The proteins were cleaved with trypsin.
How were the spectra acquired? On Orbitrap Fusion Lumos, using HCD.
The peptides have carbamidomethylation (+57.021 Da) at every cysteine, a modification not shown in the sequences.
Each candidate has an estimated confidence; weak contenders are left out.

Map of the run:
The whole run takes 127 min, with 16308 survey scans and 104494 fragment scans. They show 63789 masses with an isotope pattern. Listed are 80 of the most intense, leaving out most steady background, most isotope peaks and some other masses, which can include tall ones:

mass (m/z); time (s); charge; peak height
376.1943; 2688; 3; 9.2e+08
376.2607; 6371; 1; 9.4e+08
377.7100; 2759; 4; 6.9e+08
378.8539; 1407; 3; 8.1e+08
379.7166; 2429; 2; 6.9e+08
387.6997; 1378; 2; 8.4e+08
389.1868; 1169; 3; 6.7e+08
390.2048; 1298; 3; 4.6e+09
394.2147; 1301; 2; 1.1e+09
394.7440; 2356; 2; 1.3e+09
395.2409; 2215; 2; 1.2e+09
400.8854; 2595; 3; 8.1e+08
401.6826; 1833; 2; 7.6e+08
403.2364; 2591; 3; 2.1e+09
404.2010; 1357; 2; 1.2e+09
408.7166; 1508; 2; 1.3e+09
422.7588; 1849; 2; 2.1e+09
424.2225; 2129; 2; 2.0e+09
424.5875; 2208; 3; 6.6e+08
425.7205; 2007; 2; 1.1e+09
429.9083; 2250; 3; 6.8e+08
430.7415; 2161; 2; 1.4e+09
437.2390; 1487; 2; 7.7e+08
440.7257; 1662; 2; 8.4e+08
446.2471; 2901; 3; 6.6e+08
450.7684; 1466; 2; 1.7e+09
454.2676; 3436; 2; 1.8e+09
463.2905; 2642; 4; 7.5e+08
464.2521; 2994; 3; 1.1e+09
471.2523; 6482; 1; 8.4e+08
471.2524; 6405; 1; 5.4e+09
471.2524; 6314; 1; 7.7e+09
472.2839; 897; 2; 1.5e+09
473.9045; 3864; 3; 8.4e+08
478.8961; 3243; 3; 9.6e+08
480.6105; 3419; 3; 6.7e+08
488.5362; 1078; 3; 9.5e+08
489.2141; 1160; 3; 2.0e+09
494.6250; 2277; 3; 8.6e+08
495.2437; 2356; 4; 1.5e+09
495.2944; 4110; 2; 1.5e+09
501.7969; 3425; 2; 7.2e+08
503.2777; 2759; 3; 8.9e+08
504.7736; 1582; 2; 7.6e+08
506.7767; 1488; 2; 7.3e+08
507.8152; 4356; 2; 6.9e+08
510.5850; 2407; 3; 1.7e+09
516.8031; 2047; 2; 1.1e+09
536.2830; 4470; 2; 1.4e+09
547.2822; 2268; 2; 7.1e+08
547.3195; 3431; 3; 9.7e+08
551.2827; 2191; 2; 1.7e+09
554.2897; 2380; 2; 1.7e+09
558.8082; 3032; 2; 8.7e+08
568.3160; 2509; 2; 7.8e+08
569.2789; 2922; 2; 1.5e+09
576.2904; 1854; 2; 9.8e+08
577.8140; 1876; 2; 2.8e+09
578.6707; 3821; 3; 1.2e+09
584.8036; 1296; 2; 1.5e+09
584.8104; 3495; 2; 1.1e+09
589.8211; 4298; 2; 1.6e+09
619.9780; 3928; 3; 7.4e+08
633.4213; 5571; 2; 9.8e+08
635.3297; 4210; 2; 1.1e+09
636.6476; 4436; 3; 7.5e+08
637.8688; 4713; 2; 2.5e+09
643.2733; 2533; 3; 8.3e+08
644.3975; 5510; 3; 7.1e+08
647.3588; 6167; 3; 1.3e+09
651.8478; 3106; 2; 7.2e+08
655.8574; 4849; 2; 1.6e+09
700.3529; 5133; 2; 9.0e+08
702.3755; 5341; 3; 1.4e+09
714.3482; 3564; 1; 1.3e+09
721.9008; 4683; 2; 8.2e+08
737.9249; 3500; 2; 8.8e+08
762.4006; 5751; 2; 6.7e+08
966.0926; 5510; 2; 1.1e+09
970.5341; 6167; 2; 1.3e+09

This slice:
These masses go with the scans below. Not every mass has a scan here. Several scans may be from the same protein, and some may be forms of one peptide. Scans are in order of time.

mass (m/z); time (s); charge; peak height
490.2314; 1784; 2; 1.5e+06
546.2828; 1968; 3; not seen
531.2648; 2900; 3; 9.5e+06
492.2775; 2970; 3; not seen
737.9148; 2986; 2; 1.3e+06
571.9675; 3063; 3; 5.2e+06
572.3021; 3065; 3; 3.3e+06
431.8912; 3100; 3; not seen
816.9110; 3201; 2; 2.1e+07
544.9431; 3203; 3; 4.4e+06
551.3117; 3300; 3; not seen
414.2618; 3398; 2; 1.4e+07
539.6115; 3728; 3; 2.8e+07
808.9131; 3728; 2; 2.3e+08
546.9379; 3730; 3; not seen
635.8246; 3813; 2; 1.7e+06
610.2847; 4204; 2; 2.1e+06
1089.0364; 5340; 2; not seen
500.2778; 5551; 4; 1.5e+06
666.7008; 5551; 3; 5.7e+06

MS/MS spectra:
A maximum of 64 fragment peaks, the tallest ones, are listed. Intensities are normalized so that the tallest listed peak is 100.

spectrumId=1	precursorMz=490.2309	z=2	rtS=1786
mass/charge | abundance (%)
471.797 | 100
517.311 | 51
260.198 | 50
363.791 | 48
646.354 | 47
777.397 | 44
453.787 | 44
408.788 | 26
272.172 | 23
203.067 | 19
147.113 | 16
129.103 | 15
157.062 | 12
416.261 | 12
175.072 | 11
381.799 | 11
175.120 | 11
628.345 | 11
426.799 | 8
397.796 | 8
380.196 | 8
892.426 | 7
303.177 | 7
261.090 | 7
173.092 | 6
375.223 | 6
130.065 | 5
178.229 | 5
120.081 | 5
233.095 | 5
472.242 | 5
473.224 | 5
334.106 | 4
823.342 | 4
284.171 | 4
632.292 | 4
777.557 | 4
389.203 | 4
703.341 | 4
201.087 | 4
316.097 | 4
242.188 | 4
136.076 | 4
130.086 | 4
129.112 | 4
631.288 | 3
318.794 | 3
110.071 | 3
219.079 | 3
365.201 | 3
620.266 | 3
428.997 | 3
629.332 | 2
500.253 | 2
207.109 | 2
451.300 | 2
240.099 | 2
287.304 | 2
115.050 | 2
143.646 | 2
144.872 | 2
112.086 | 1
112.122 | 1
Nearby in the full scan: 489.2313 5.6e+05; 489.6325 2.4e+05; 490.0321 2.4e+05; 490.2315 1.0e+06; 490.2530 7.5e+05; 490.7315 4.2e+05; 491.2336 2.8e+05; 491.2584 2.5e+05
Peak identities: 517.31 -> y4; 646.35 -> y5; 777.40 -> y6; 203.07 -> b2; 416.26 -> y3; 175.07 -> a2; 175.12 -> y1; 628.35 -> y5-H2O; 380.20 -> y6-H2O²⁺; 892.43 -> y7; 303.18 -> y2; 472.24 -> internal-ETLQ; 334.11 -> b3; 389.20 -> y6²⁺; 316.10 -> b3-H2O; 629.33 -> y5-NH3; 112.09 -> immonium R-NH3
Best match: SDMETLQR
Posterior probability: 99%

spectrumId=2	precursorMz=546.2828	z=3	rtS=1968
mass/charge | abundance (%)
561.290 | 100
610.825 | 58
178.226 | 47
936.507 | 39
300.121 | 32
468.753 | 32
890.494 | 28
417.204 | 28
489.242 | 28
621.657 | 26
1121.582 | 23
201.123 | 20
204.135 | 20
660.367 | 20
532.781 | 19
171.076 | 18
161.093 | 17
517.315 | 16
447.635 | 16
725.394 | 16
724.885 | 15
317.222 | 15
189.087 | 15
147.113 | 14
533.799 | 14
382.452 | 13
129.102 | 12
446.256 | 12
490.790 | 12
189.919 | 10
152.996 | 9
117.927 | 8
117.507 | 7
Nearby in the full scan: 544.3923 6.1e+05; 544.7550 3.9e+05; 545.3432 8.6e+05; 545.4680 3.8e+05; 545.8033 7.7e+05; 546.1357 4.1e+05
Peak identities: 561.29 -> y11²⁺; 610.83 -> y12²⁺; 936.51 -> y8; 300.12 -> b3-H2O; 468.75 -> y8²⁺; 417.20 -> b4; 1121.58 -> y11; 204.14 -> y2; 660.37 -> y13²⁺; 532.78 -> y10²⁺; 171.08 -> b2-H2O; 161.09 -> a2; 724.89 -> y14²⁺; 317.22 -> y3; 189.09 -> b2; 147.11 -> y1; 129.10 -> y1-H2O
Best match: STEVVGGAPQHEQIGK
Posterior probability: 99%

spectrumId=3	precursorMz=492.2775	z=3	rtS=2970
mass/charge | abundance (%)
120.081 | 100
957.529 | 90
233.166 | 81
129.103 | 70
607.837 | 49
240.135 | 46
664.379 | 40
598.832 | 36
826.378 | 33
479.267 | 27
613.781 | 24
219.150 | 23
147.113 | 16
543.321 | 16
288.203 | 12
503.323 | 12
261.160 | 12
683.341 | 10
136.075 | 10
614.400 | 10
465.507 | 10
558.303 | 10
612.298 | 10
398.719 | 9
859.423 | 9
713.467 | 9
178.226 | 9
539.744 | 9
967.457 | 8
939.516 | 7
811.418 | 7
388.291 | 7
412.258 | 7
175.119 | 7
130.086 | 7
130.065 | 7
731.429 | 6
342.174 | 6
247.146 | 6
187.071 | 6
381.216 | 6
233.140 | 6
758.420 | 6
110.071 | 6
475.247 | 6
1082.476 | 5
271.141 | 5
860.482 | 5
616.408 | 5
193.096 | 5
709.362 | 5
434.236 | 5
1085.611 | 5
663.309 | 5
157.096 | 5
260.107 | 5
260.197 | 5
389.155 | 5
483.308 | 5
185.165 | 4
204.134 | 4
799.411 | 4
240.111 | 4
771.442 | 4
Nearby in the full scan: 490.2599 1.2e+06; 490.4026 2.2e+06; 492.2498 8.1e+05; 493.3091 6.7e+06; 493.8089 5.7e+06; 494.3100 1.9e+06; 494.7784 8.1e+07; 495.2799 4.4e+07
Peak identities: 120.08 -> immonium F; 957.53 -> y8; 233.17 -> a2; 129.10 -> y1-H2O; 607.84 -> y10²⁺; 664.38 -> y11²⁺; 598.83 -> y10-H2O²⁺; 479.27 -> y8²⁺; 147.11 -> y1; 543.32 -> y9²⁺; 503.32 -> y4; 261.16 -> b2; 859.42 -> b7; 939.52 -> y8-H2O; 388.29 -> y3; 130.09 -> y1-NH3; 731.43 -> y6; 860.48 -> y7; 616.41 -> y5; 1085.61 -> y9; 260.20 -> y2
Best match: FIEKPEDLDKLK
Posterior probability: 99%

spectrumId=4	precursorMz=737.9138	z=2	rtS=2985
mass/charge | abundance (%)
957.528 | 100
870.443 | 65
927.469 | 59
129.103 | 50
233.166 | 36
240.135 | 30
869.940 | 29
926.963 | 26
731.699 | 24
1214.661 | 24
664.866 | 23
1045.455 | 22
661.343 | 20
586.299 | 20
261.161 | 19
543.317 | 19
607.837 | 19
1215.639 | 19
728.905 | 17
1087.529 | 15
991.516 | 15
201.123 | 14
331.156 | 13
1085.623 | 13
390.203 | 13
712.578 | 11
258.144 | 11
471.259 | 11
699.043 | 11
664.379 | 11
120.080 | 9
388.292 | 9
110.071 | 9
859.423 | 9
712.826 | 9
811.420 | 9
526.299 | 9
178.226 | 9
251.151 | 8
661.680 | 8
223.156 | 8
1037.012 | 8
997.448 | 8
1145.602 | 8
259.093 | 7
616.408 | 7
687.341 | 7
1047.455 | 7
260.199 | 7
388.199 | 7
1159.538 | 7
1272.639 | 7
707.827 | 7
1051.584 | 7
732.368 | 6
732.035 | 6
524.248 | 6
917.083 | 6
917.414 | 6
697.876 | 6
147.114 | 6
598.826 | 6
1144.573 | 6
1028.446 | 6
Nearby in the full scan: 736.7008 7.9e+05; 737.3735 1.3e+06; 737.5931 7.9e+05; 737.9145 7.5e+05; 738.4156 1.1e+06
Same neutral mass as scan 3, in a different charge state and at about the same time. Shared peaks include that scan's y2, y3, y5, y8, y9, y9²⁺, y10²⁺ and y11²⁺.
Peak identities: 957.53 -> y8; 129.10 -> y1-H2O; 233.17 -> a2; 1214.66 -> y10; 664.87 -> b11²⁺; 261.16 -> b2; 543.32 -> y9²⁺; 607.84 -> y10²⁺; 1215.64 -> b10; 728.91 -> precursor-H2O²⁺; 1087.53 -> b9; 1085.62 -> y9; 390.20 -> b3; 664.38 -> y11²⁺; 120.08 -> immonium F; 388.29 -> y3; 859.42 -> b7; 616.41 -> y5; 260.20 -> y2; 147.11 -> y1; 598.83 -> y10-H2O²⁺
Best match: FIEKPEDLDKLK
Posterior probability: 99%
Probably mixed in: DLKNPDRVLIGGDETPEGQR (3+), giving 471.26 -> b4; 586.30 -> y5; 687.34 -> y6; 1045.46 -> y10

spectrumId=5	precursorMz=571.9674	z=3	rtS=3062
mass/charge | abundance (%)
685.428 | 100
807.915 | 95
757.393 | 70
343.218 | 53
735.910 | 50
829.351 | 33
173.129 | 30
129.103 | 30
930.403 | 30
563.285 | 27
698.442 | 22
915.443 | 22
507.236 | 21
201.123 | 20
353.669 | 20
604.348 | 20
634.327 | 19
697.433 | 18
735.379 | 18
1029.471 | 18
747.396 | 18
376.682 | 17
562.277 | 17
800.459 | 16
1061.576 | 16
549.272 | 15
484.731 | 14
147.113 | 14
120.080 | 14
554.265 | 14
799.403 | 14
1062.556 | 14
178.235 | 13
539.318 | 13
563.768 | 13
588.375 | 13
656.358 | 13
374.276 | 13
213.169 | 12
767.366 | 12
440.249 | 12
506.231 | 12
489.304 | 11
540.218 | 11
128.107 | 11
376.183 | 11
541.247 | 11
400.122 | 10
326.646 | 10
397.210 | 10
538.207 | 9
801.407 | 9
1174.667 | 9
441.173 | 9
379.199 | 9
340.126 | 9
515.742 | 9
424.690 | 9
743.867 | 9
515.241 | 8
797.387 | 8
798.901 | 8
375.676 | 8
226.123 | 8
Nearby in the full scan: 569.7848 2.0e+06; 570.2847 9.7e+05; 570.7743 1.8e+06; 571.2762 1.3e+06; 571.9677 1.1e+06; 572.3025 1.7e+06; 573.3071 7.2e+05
Peak identities: 685.43 -> y6; 807.92 -> y14²⁺; 757.39 -> y13²⁺; 343.22 -> y6²⁺; 173.13 -> a2; 129.10 -> y1-H2O; 201.12 -> b2; 1029.47 -> b9; 800.46 -> y7; 1061.58 -> y9; 147.11 -> y1; 120.08 -> immonium F; 799.40 -> y14-NH3²⁺; 539.32 -> internal-PVDKV; 563.77 -> b10²⁺; 588.38 -> y5; 656.36 -> y11²⁺; 374.28 -> y3; 767.37 -> b7; 506.23 -> b9-H2O²⁺; 489.30 -> y4; 1174.67 -> y10; 441.17 -> internal-TSDH; 340.13 -> internal-SDH; 515.74 -> b9²⁺ 13C; 515.24 -> b9²⁺; 798.90 -> y14-H2O²⁺; 375.68 -> b7-NH3²⁺
Best match: VTSDHINFDPVDKVK
Posterior probability: 99%

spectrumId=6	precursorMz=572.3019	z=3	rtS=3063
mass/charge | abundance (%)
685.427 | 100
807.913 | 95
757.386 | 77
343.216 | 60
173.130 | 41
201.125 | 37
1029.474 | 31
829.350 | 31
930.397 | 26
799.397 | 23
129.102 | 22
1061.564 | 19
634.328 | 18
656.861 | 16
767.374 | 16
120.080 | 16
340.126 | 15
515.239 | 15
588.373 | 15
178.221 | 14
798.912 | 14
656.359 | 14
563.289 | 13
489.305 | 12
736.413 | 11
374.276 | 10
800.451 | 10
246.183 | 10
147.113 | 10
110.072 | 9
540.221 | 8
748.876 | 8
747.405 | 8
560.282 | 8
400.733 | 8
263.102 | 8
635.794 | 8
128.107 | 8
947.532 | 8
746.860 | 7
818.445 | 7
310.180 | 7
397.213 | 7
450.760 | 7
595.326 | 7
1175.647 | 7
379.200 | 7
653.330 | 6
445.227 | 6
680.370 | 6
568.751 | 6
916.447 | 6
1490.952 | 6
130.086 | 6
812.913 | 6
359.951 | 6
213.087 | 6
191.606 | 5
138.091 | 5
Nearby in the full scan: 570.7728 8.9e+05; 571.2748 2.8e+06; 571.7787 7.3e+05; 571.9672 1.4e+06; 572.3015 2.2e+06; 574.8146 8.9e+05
Peak identities: 685.43 -> y6; 807.91 -> y14²⁺; 757.39 -> y13²⁺; 343.22 -> y6²⁺; 173.13 -> a2; 201.13 -> b2; 1029.47 -> b9; 799.40 -> y14-NH3²⁺; 129.10 -> y1-H2O; 1061.56 -> y9; 656.86 -> y11²⁺ 13C; 767.37 -> b7; 120.08 -> immonium F; 340.13 -> internal-SDH; 515.24 -> b9²⁺; 588.37 -> y5; 798.91 -> y14-H2O²⁺; 656.36 -> y11²⁺; 489.31 -> y4; 374.28 -> y3; 800.45 -> y7; 246.18 -> y2; 147.11 -> y1; 110.07 -> immonium H; 748.88 -> y13-NH3²⁺; 400.73 -> y7²⁺; 263.10 -> internal-FD; 947.53 -> y8; 653.33 -> b6; 130.09 -> y1-NH3; 213.09 -> internal-DP
Best match: VTSDHINFDPVDKVK with an M+1 precursor
Posterior probability: 99%

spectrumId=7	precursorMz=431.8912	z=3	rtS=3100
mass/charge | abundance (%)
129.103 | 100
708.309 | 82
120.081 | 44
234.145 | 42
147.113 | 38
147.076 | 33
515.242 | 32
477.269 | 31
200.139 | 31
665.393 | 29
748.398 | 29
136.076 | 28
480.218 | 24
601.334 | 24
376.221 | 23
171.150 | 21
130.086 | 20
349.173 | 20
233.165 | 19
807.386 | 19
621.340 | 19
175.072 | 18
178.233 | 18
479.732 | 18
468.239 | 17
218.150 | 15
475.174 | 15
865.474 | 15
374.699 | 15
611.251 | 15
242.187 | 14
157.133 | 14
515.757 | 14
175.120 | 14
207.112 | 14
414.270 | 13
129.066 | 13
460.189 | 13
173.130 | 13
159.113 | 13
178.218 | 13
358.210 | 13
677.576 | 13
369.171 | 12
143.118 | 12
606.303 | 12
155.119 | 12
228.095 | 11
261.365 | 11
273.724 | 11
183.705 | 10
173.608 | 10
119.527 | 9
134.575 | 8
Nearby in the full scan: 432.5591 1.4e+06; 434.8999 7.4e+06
Peak identities: 129.10 -> y1-H2O; 708.31 -> y6; 234.15 -> y2; 147.11 -> y1; 147.08 -> a2; 665.39 -> b7-H2O; 480.22 -> y4; 130.09 -> y1-NH3; 349.17 -> y3; 807.39 -> y7; 175.07 -> b2; 468.24 -> y8²⁺; 611.25 -> y5; 228.10 -> b3-H2O
Best match: SSAIKVPMMN[Deamidated]SK
Posterior probability: 99%

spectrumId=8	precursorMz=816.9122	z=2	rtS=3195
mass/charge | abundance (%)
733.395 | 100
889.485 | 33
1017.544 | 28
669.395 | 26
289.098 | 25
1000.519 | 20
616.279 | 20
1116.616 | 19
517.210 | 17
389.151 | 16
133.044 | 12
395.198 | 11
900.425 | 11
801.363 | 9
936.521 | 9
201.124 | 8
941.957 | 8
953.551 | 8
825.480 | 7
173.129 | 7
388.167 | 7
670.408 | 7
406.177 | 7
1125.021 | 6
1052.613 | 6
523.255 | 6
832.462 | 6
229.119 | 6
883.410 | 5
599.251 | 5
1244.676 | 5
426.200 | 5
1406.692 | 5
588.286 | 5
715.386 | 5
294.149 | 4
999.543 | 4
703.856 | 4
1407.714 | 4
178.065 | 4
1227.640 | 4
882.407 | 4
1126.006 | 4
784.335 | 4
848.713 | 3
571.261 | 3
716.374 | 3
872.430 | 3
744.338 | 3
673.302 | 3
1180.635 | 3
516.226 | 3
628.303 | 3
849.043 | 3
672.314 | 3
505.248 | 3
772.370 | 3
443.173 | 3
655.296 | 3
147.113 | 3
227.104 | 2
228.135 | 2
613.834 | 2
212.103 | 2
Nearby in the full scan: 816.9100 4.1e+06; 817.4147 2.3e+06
Peak identities: 733.40 -> y6; 889.49 -> y8; 1017.54 -> y9; 669.40 -> y6-CH4SO; 289.10 -> internal-CQ; 1000.52 -> y9-NH3; 616.28 -> b5; 1116.62 -> y10; 517.21 -> b4; 389.15 -> b3; 133.04 -> immonium C(cam); 395.20 -> y3; 900.43 -> b8; 801.36 -> b7; 201.12 -> a2; 953.55 -> y9-CH4SO; 388.17 -> internal-CQV; 1052.61 -> y10-CH4SO; 523.26 -> y4; 832.46 -> y7; 229.12 -> b2; 883.41 -> b8-NH3; 599.25 -> b5-NH3; 1244.68 -> y11; 588.29 -> a5; 715.39 -> y6-H2O; 294.15 -> y2; 1227.64 -> y11-NH3; 784.34 -> b7-NH3; 716.37 -> y6-NH3; 872.43 -> a8; 744.34 -> b6; 516.23 -> internal-CQVQ; 505.25 -> y4-H2O; 147.11 -> y1; 228.14 -> internal-QV; 613.83 -> y11-H2O²⁺
Best match: DLCQVQGVPLQTM[Oxidation]K
Posterior probability: 99%

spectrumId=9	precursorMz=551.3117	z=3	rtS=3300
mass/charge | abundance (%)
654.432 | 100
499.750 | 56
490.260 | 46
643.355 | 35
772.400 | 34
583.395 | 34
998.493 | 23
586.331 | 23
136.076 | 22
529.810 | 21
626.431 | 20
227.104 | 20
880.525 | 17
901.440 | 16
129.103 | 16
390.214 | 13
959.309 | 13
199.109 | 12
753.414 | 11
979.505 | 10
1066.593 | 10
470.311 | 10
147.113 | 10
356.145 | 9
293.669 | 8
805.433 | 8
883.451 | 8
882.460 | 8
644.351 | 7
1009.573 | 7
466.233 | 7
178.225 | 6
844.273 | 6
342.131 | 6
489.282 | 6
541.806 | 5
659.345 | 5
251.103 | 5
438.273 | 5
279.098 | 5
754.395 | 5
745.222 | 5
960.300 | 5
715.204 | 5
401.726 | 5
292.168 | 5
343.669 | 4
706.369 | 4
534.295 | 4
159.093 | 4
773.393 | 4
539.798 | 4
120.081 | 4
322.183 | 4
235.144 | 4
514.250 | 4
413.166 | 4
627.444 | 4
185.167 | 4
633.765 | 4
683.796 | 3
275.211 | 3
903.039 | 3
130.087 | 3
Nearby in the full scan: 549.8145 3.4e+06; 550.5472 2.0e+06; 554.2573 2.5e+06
Peak identities: 654.43 -> b6; 499.75 -> y9²⁺; 643.36 -> y6; 772.40 -> y7; 583.40 -> b5; 998.49 -> y9; 586.33 -> y5; 227.10 -> internal-PE; 880.53 -> b8; 901.44 -> y8; 390.21 -> y3; 199.11 -> internal-PE-CO; 1066.59 -> b10; 470.31 -> b4; 356.15 -> internal-PEE; 293.67 -> y5²⁺; 1009.57 -> b9; 489.28 -> y4; 322.18 -> y6²⁺; 413.17 -> internal-PEEG
Best match: RSLLLAPEEGPVSQR
Posterior probability: 99%

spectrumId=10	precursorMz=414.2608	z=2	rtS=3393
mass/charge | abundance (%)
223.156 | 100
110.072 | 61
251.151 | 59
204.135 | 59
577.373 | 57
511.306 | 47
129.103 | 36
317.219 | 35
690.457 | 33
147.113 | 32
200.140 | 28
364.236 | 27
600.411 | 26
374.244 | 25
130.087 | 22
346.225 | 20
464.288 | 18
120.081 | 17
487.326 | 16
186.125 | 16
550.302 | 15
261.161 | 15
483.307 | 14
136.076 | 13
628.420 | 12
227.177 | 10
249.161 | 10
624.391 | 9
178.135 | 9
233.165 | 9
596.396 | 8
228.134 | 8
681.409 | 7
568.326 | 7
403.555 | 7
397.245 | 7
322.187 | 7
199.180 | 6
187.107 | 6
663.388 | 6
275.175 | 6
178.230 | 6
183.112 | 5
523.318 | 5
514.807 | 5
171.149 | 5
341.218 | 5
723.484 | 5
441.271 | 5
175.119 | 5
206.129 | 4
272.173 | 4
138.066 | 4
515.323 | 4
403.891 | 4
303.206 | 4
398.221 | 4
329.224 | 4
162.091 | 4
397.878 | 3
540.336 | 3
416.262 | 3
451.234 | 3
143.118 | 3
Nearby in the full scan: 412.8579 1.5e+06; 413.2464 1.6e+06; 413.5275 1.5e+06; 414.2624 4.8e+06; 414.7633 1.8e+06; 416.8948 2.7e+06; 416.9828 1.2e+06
Peak identities: 223.16 -> a2; 110.07 -> immonium H; 251.15 -> b2; 204.14 -> y2; 577.37 -> y5; 511.31 -> b4; 129.10 -> y1-H2O; 317.22 -> y3; 690.46 -> y6; 147.11 -> y1; 364.24 -> b3; 374.24 -> internal-ILF; 130.09 -> y1-NH3; 346.23 -> b3-H2O; 464.29 -> y4; 120.08 -> immonium F; 186.13 -> y2-H2O; 261.16 -> internal-LF; 483.31 -> a4; 227.18 -> internal-IL; 624.39 -> b5; 233.17 -> internal-LF-CO; 596.40 -> a5; 681.41 -> b6; 199.18 -> internal-IL-CO; 187.11 -> y2-NH3
Best match: HILFLGK
Posterior probability: 99%

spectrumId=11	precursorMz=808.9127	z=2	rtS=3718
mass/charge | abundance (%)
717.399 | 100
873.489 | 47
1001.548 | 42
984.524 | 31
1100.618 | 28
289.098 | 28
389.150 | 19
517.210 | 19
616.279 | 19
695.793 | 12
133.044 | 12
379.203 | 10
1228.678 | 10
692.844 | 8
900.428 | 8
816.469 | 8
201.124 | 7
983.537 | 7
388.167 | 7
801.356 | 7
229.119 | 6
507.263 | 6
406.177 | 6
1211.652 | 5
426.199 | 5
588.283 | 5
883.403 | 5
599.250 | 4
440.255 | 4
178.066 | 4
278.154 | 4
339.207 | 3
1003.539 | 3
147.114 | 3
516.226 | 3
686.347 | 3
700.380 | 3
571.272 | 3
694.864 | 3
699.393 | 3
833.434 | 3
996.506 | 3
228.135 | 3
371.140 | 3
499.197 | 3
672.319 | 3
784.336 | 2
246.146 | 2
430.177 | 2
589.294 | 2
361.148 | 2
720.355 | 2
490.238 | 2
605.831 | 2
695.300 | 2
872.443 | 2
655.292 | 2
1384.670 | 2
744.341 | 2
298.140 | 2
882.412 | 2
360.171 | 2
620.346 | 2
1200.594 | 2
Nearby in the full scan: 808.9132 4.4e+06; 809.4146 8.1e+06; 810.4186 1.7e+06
Compared with scan 8, the neutral mass is about 16.00 Da lighter. The peaks in common include that scan's b2, b3, b4, b5, b6, b7, b8 and y1. Moved by the same mass: that scan's y2 to 278.15, y3 to 379.20, y4 to 507.26, y6 to 717.40, y7 to 816.47.
Peak identities: 717.40 -> y6; 873.49 -> y8; 1001.55 -> y9; 984.52 -> y9-NH3; 1100.62 -> y10; 289.10 -> internal-CQ; 389.15 -> b3; 517.21 -> b4; 616.28 -> b5; 133.04 -> immonium C(cam); 379.20 -> y3; 1228.68 -> y11; 900.43 -> b8; 816.47 -> y7; 201.12 -> a2; 983.54 -> y9-H2O; 388.17 -> internal-CQV; 801.36 -> b7; 229.12 -> b2; 507.26 -> y4; 1211.65 -> y11-NH3; 588.28 -> a5; 883.40 -> b8-NH3; 599.25 -> b5-NH3; 440.26 -> internal-PLQT; 278.15 -> y2; 147.11 -> y1; 516.23 -> internal-CQVQ; 686.35 -> y12-NH3²⁺; 700.38 -> y6-NH3; 694.86 -> y12²⁺; 699.39 -> y6-H2O; 228.14 -> internal-QV; 371.14 -> b3-H2O; 499.20 -> b4-H2O; 784.34 -> b7-NH3; 490.24 -> y4-NH3; 605.83 -> y11-H2O²⁺; 744.34 -> b6; 882.41 -> b8-H2O; 620.35 -> y5
Best match: DLCQVQGVPLQTMK
Posterior probability: 99%

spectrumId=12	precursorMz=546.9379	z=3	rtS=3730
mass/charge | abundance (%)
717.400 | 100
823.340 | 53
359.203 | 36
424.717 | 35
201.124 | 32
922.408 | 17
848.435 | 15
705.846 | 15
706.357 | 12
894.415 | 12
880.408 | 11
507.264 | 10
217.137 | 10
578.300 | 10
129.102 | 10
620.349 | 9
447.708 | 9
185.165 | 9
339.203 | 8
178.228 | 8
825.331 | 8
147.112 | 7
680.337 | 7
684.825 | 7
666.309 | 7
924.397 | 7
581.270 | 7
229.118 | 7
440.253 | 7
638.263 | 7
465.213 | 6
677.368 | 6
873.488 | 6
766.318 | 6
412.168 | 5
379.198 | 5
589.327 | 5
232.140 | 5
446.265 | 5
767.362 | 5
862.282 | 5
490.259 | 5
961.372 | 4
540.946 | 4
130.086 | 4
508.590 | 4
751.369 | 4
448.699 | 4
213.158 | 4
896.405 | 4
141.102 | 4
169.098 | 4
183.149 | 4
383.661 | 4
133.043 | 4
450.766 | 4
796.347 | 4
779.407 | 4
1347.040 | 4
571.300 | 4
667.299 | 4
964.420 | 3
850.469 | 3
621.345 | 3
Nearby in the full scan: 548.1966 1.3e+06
Peak identities: nothing assigned
Best match: none found

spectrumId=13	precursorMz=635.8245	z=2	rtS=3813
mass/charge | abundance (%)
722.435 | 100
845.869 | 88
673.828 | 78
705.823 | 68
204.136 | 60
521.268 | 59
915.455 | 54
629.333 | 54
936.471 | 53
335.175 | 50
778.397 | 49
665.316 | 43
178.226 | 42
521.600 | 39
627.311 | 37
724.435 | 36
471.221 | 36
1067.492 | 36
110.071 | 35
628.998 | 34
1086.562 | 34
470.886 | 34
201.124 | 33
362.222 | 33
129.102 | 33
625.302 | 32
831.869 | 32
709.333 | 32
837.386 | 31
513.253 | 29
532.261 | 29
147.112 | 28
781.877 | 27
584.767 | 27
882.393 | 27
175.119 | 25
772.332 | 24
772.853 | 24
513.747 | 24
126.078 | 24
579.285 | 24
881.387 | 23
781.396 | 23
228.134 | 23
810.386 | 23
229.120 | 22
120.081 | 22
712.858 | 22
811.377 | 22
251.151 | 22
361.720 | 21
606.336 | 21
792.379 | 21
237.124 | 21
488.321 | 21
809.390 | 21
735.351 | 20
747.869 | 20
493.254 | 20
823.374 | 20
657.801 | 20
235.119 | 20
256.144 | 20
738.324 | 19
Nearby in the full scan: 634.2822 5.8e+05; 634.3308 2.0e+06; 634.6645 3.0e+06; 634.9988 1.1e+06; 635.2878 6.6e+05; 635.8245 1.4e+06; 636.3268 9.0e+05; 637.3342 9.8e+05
Peak identities: 204.14 -> y2; 915.46 -> y8; 936.47 -> b8; 335.18 -> y3; 778.40 -> y7; 665.32 -> y6; 627.31 -> precursor-NH3²⁺; 110.07 -> immonium H; 129.10 -> y1-H2O; 147.11 -> y1; 513.75 -> y9-NH3²⁺; 579.29 -> y10²⁺; 228.13 -> b2; 606.34 -> b5; 493.25 -> b4
Best match: LNQHICAVMGK
Posterior probability: 99%

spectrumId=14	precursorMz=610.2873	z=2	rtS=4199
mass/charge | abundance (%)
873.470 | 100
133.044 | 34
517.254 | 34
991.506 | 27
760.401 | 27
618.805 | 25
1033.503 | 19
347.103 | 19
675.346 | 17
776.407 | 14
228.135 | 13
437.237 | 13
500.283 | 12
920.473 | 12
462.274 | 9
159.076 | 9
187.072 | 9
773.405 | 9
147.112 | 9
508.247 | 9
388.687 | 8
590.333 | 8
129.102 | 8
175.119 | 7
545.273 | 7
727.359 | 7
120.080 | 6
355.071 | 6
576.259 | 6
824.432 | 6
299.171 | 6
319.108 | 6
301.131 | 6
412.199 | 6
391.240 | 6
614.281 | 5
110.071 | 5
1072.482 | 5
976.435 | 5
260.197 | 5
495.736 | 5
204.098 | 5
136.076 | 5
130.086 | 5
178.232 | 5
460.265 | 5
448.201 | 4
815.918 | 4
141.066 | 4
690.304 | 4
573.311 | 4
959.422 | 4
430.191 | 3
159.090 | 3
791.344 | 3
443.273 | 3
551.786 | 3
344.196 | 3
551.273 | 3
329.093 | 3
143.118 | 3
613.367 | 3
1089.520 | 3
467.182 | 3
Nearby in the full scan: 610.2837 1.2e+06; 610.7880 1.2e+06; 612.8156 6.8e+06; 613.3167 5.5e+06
Peak identities: 873.47 -> y7; 133.04 -> immonium C(cam); 517.25 -> y8²⁺; 1033.50 -> y8; 347.10 -> b3; 776.41 -> y6; 437.24 -> y7²⁺; 462.27 -> y4; 159.08 -> a2; 187.07 -> b2; 147.11 -> y1; 590.33 -> y5; 129.10 -> y1-H2O; 727.36 -> internal-PWQAML; 319.11 -> a3; 412.20 -> internal-PWQ; 391.24 -> y3; 614.28 -> internal-PWQAM; 260.20 -> y2; 130.09 -> y1-NH3; 573.31 -> y5-NH3; 159.09 -> immonium W; 329.09 -> b3-H2O
Best match: GECPWQAMLK
Posterior probability: 99%
Probably mixed in: VQAFCIPLDR (2+), giving 175.12 -> y1; 228.14 -> b2; 299.17 -> b3; 500.28 -> y4; 613.37 -> y5; 773.41 -> y6; 920.47 -> y7; 991.51 -> y8

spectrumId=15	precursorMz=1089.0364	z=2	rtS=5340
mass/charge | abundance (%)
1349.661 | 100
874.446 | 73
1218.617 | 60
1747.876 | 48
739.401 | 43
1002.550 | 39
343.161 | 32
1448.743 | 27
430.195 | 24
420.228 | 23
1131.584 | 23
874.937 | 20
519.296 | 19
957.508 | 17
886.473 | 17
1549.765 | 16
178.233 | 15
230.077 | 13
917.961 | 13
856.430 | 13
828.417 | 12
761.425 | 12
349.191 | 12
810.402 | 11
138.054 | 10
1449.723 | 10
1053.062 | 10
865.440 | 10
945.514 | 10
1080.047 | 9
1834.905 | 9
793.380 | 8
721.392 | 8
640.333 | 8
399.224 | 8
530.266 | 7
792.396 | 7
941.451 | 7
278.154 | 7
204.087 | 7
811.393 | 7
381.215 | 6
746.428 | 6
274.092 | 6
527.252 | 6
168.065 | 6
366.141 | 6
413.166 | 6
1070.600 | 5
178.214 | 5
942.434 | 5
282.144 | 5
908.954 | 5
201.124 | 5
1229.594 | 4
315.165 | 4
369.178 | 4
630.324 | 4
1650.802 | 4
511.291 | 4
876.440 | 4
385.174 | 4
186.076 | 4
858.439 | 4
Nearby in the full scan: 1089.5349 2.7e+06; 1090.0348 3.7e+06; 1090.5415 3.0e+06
Peak identities: 1349.66 -> y13; 874.45 -> y17²⁺; 1218.62 -> y12; 1747.88 -> y17; 1002.55 -> y10; 343.16 -> b3; 1448.74 -> y14; 430.20 -> b4; 420.23 -> y4; 1131.58 -> y11; 519.30 -> y5; 1549.77 -> y15; 230.08 -> b2; 917.96 -> y18²⁺; 828.42 -> b8; 349.19 -> y3; 810.40 -> b8-H2O; 865.44 -> y17-H2O²⁺; 945.51 -> y9; 1080.05 -> precursor-H2O²⁺; 1834.91 -> y18; 399.22 -> internal-LSPT; 530.27 -> internal-PTTVM; 941.45 -> b9-H2O; 278.15 -> y2; 811.39 -> b8-NH3; 746.43 -> y7; 527.25 -> b5; 413.17 -> b4-NH3; 942.43 -> b9-NH3; 908.95 -> y18-H2O²⁺; 201.12 -> internal-LS; 315.17 -> a3; 1650.80 -> y16
Best match: NDLSPTTVMSEGAQNIVAAMK
Posterior probability: 99%

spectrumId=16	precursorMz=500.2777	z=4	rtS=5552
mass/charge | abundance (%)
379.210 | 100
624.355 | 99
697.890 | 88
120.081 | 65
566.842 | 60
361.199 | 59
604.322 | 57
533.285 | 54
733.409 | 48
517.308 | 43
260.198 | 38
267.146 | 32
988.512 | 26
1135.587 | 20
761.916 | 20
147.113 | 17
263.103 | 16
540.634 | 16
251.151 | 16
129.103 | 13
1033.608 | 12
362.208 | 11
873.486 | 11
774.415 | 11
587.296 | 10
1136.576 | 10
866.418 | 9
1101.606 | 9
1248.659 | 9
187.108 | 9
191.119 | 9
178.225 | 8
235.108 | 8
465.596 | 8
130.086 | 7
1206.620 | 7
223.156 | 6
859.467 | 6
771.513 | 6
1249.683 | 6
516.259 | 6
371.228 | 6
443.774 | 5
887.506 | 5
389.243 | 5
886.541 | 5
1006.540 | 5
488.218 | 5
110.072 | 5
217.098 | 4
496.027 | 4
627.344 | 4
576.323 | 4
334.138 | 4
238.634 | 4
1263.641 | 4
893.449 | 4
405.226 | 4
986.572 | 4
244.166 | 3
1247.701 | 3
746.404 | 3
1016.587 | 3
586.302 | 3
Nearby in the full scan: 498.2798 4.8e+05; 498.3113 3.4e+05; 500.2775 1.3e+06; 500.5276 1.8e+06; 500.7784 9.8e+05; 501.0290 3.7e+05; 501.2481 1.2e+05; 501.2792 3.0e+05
Peak identities: 379.21 -> b3; 624.36 -> y10²⁺; 697.89 -> y11²⁺; 120.08 -> immonium F; 566.84 -> y9²⁺; 361.20 -> b3-H2O; 604.32 -> b6; 533.29 -> b5; 733.41 -> y12²⁺; 517.31 -> y8²⁺; 260.20 -> y2; 267.15 -> b5²⁺; 761.92 -> y13²⁺; 147.11 -> y1; 263.10 -> internal-FD; 540.63 -> y14³⁺; 251.15 -> b2; 129.10 -> y1-H2O; 1033.61 -> y8; 587.30 -> b6-NH3; 866.42 -> b8; 235.11 -> internal-FD-CO; 465.60 -> y11³⁺; 130.09 -> y1-NH3; 223.16 -> a2; 771.51 -> y6; 516.26 -> b5-NH3; 371.23 -> y3-H2O; 443.77 -> y7²⁺; 389.24 -> y3; 886.54 -> y7; 488.22 -> internal-PGAFD; 110.07 -> immonium H; 334.14 -> internal-AFD; 238.63 -> b4²⁺; 1247.70 -> y10; 1016.59 -> y8-NH3
Best match: HIQPGAFDVFDRLLELK
Posterior probability: 99%

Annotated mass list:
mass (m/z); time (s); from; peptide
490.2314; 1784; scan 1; SDMETLQR
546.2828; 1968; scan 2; STEVVGGAPQHEQIGK
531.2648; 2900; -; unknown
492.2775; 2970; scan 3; FIEKPEDLDKLK
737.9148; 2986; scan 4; FIEKPEDLDKLK
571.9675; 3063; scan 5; VTSDHINFDPVDKVK
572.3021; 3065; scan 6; VTSDHINFDPVDKVK with an M+1 precursor
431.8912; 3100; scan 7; SSAIKVPMMN[Deamidated]SK
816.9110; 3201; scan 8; DLCQVQGVPLQTM[Oxidation]K
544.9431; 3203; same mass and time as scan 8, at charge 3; DLCQVQGVPLQTM[Oxidation]K
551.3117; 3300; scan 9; RSLLLAPEEGPVSQR
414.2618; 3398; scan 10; HILFLGK
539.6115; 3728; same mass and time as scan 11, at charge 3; DLCQVQGVPLQTMK
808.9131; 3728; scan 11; DLCQVQGVPLQTMK
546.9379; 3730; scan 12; unknown
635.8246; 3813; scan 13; LNQHICAVMGK
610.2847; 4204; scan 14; GECPWQAMLK
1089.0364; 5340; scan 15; NDLSPTTVMSEGAQNIVAAMK
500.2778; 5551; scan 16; HIQPGAFDVFDRLLELK
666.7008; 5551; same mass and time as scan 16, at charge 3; HIQPGAFDVFDRLLELK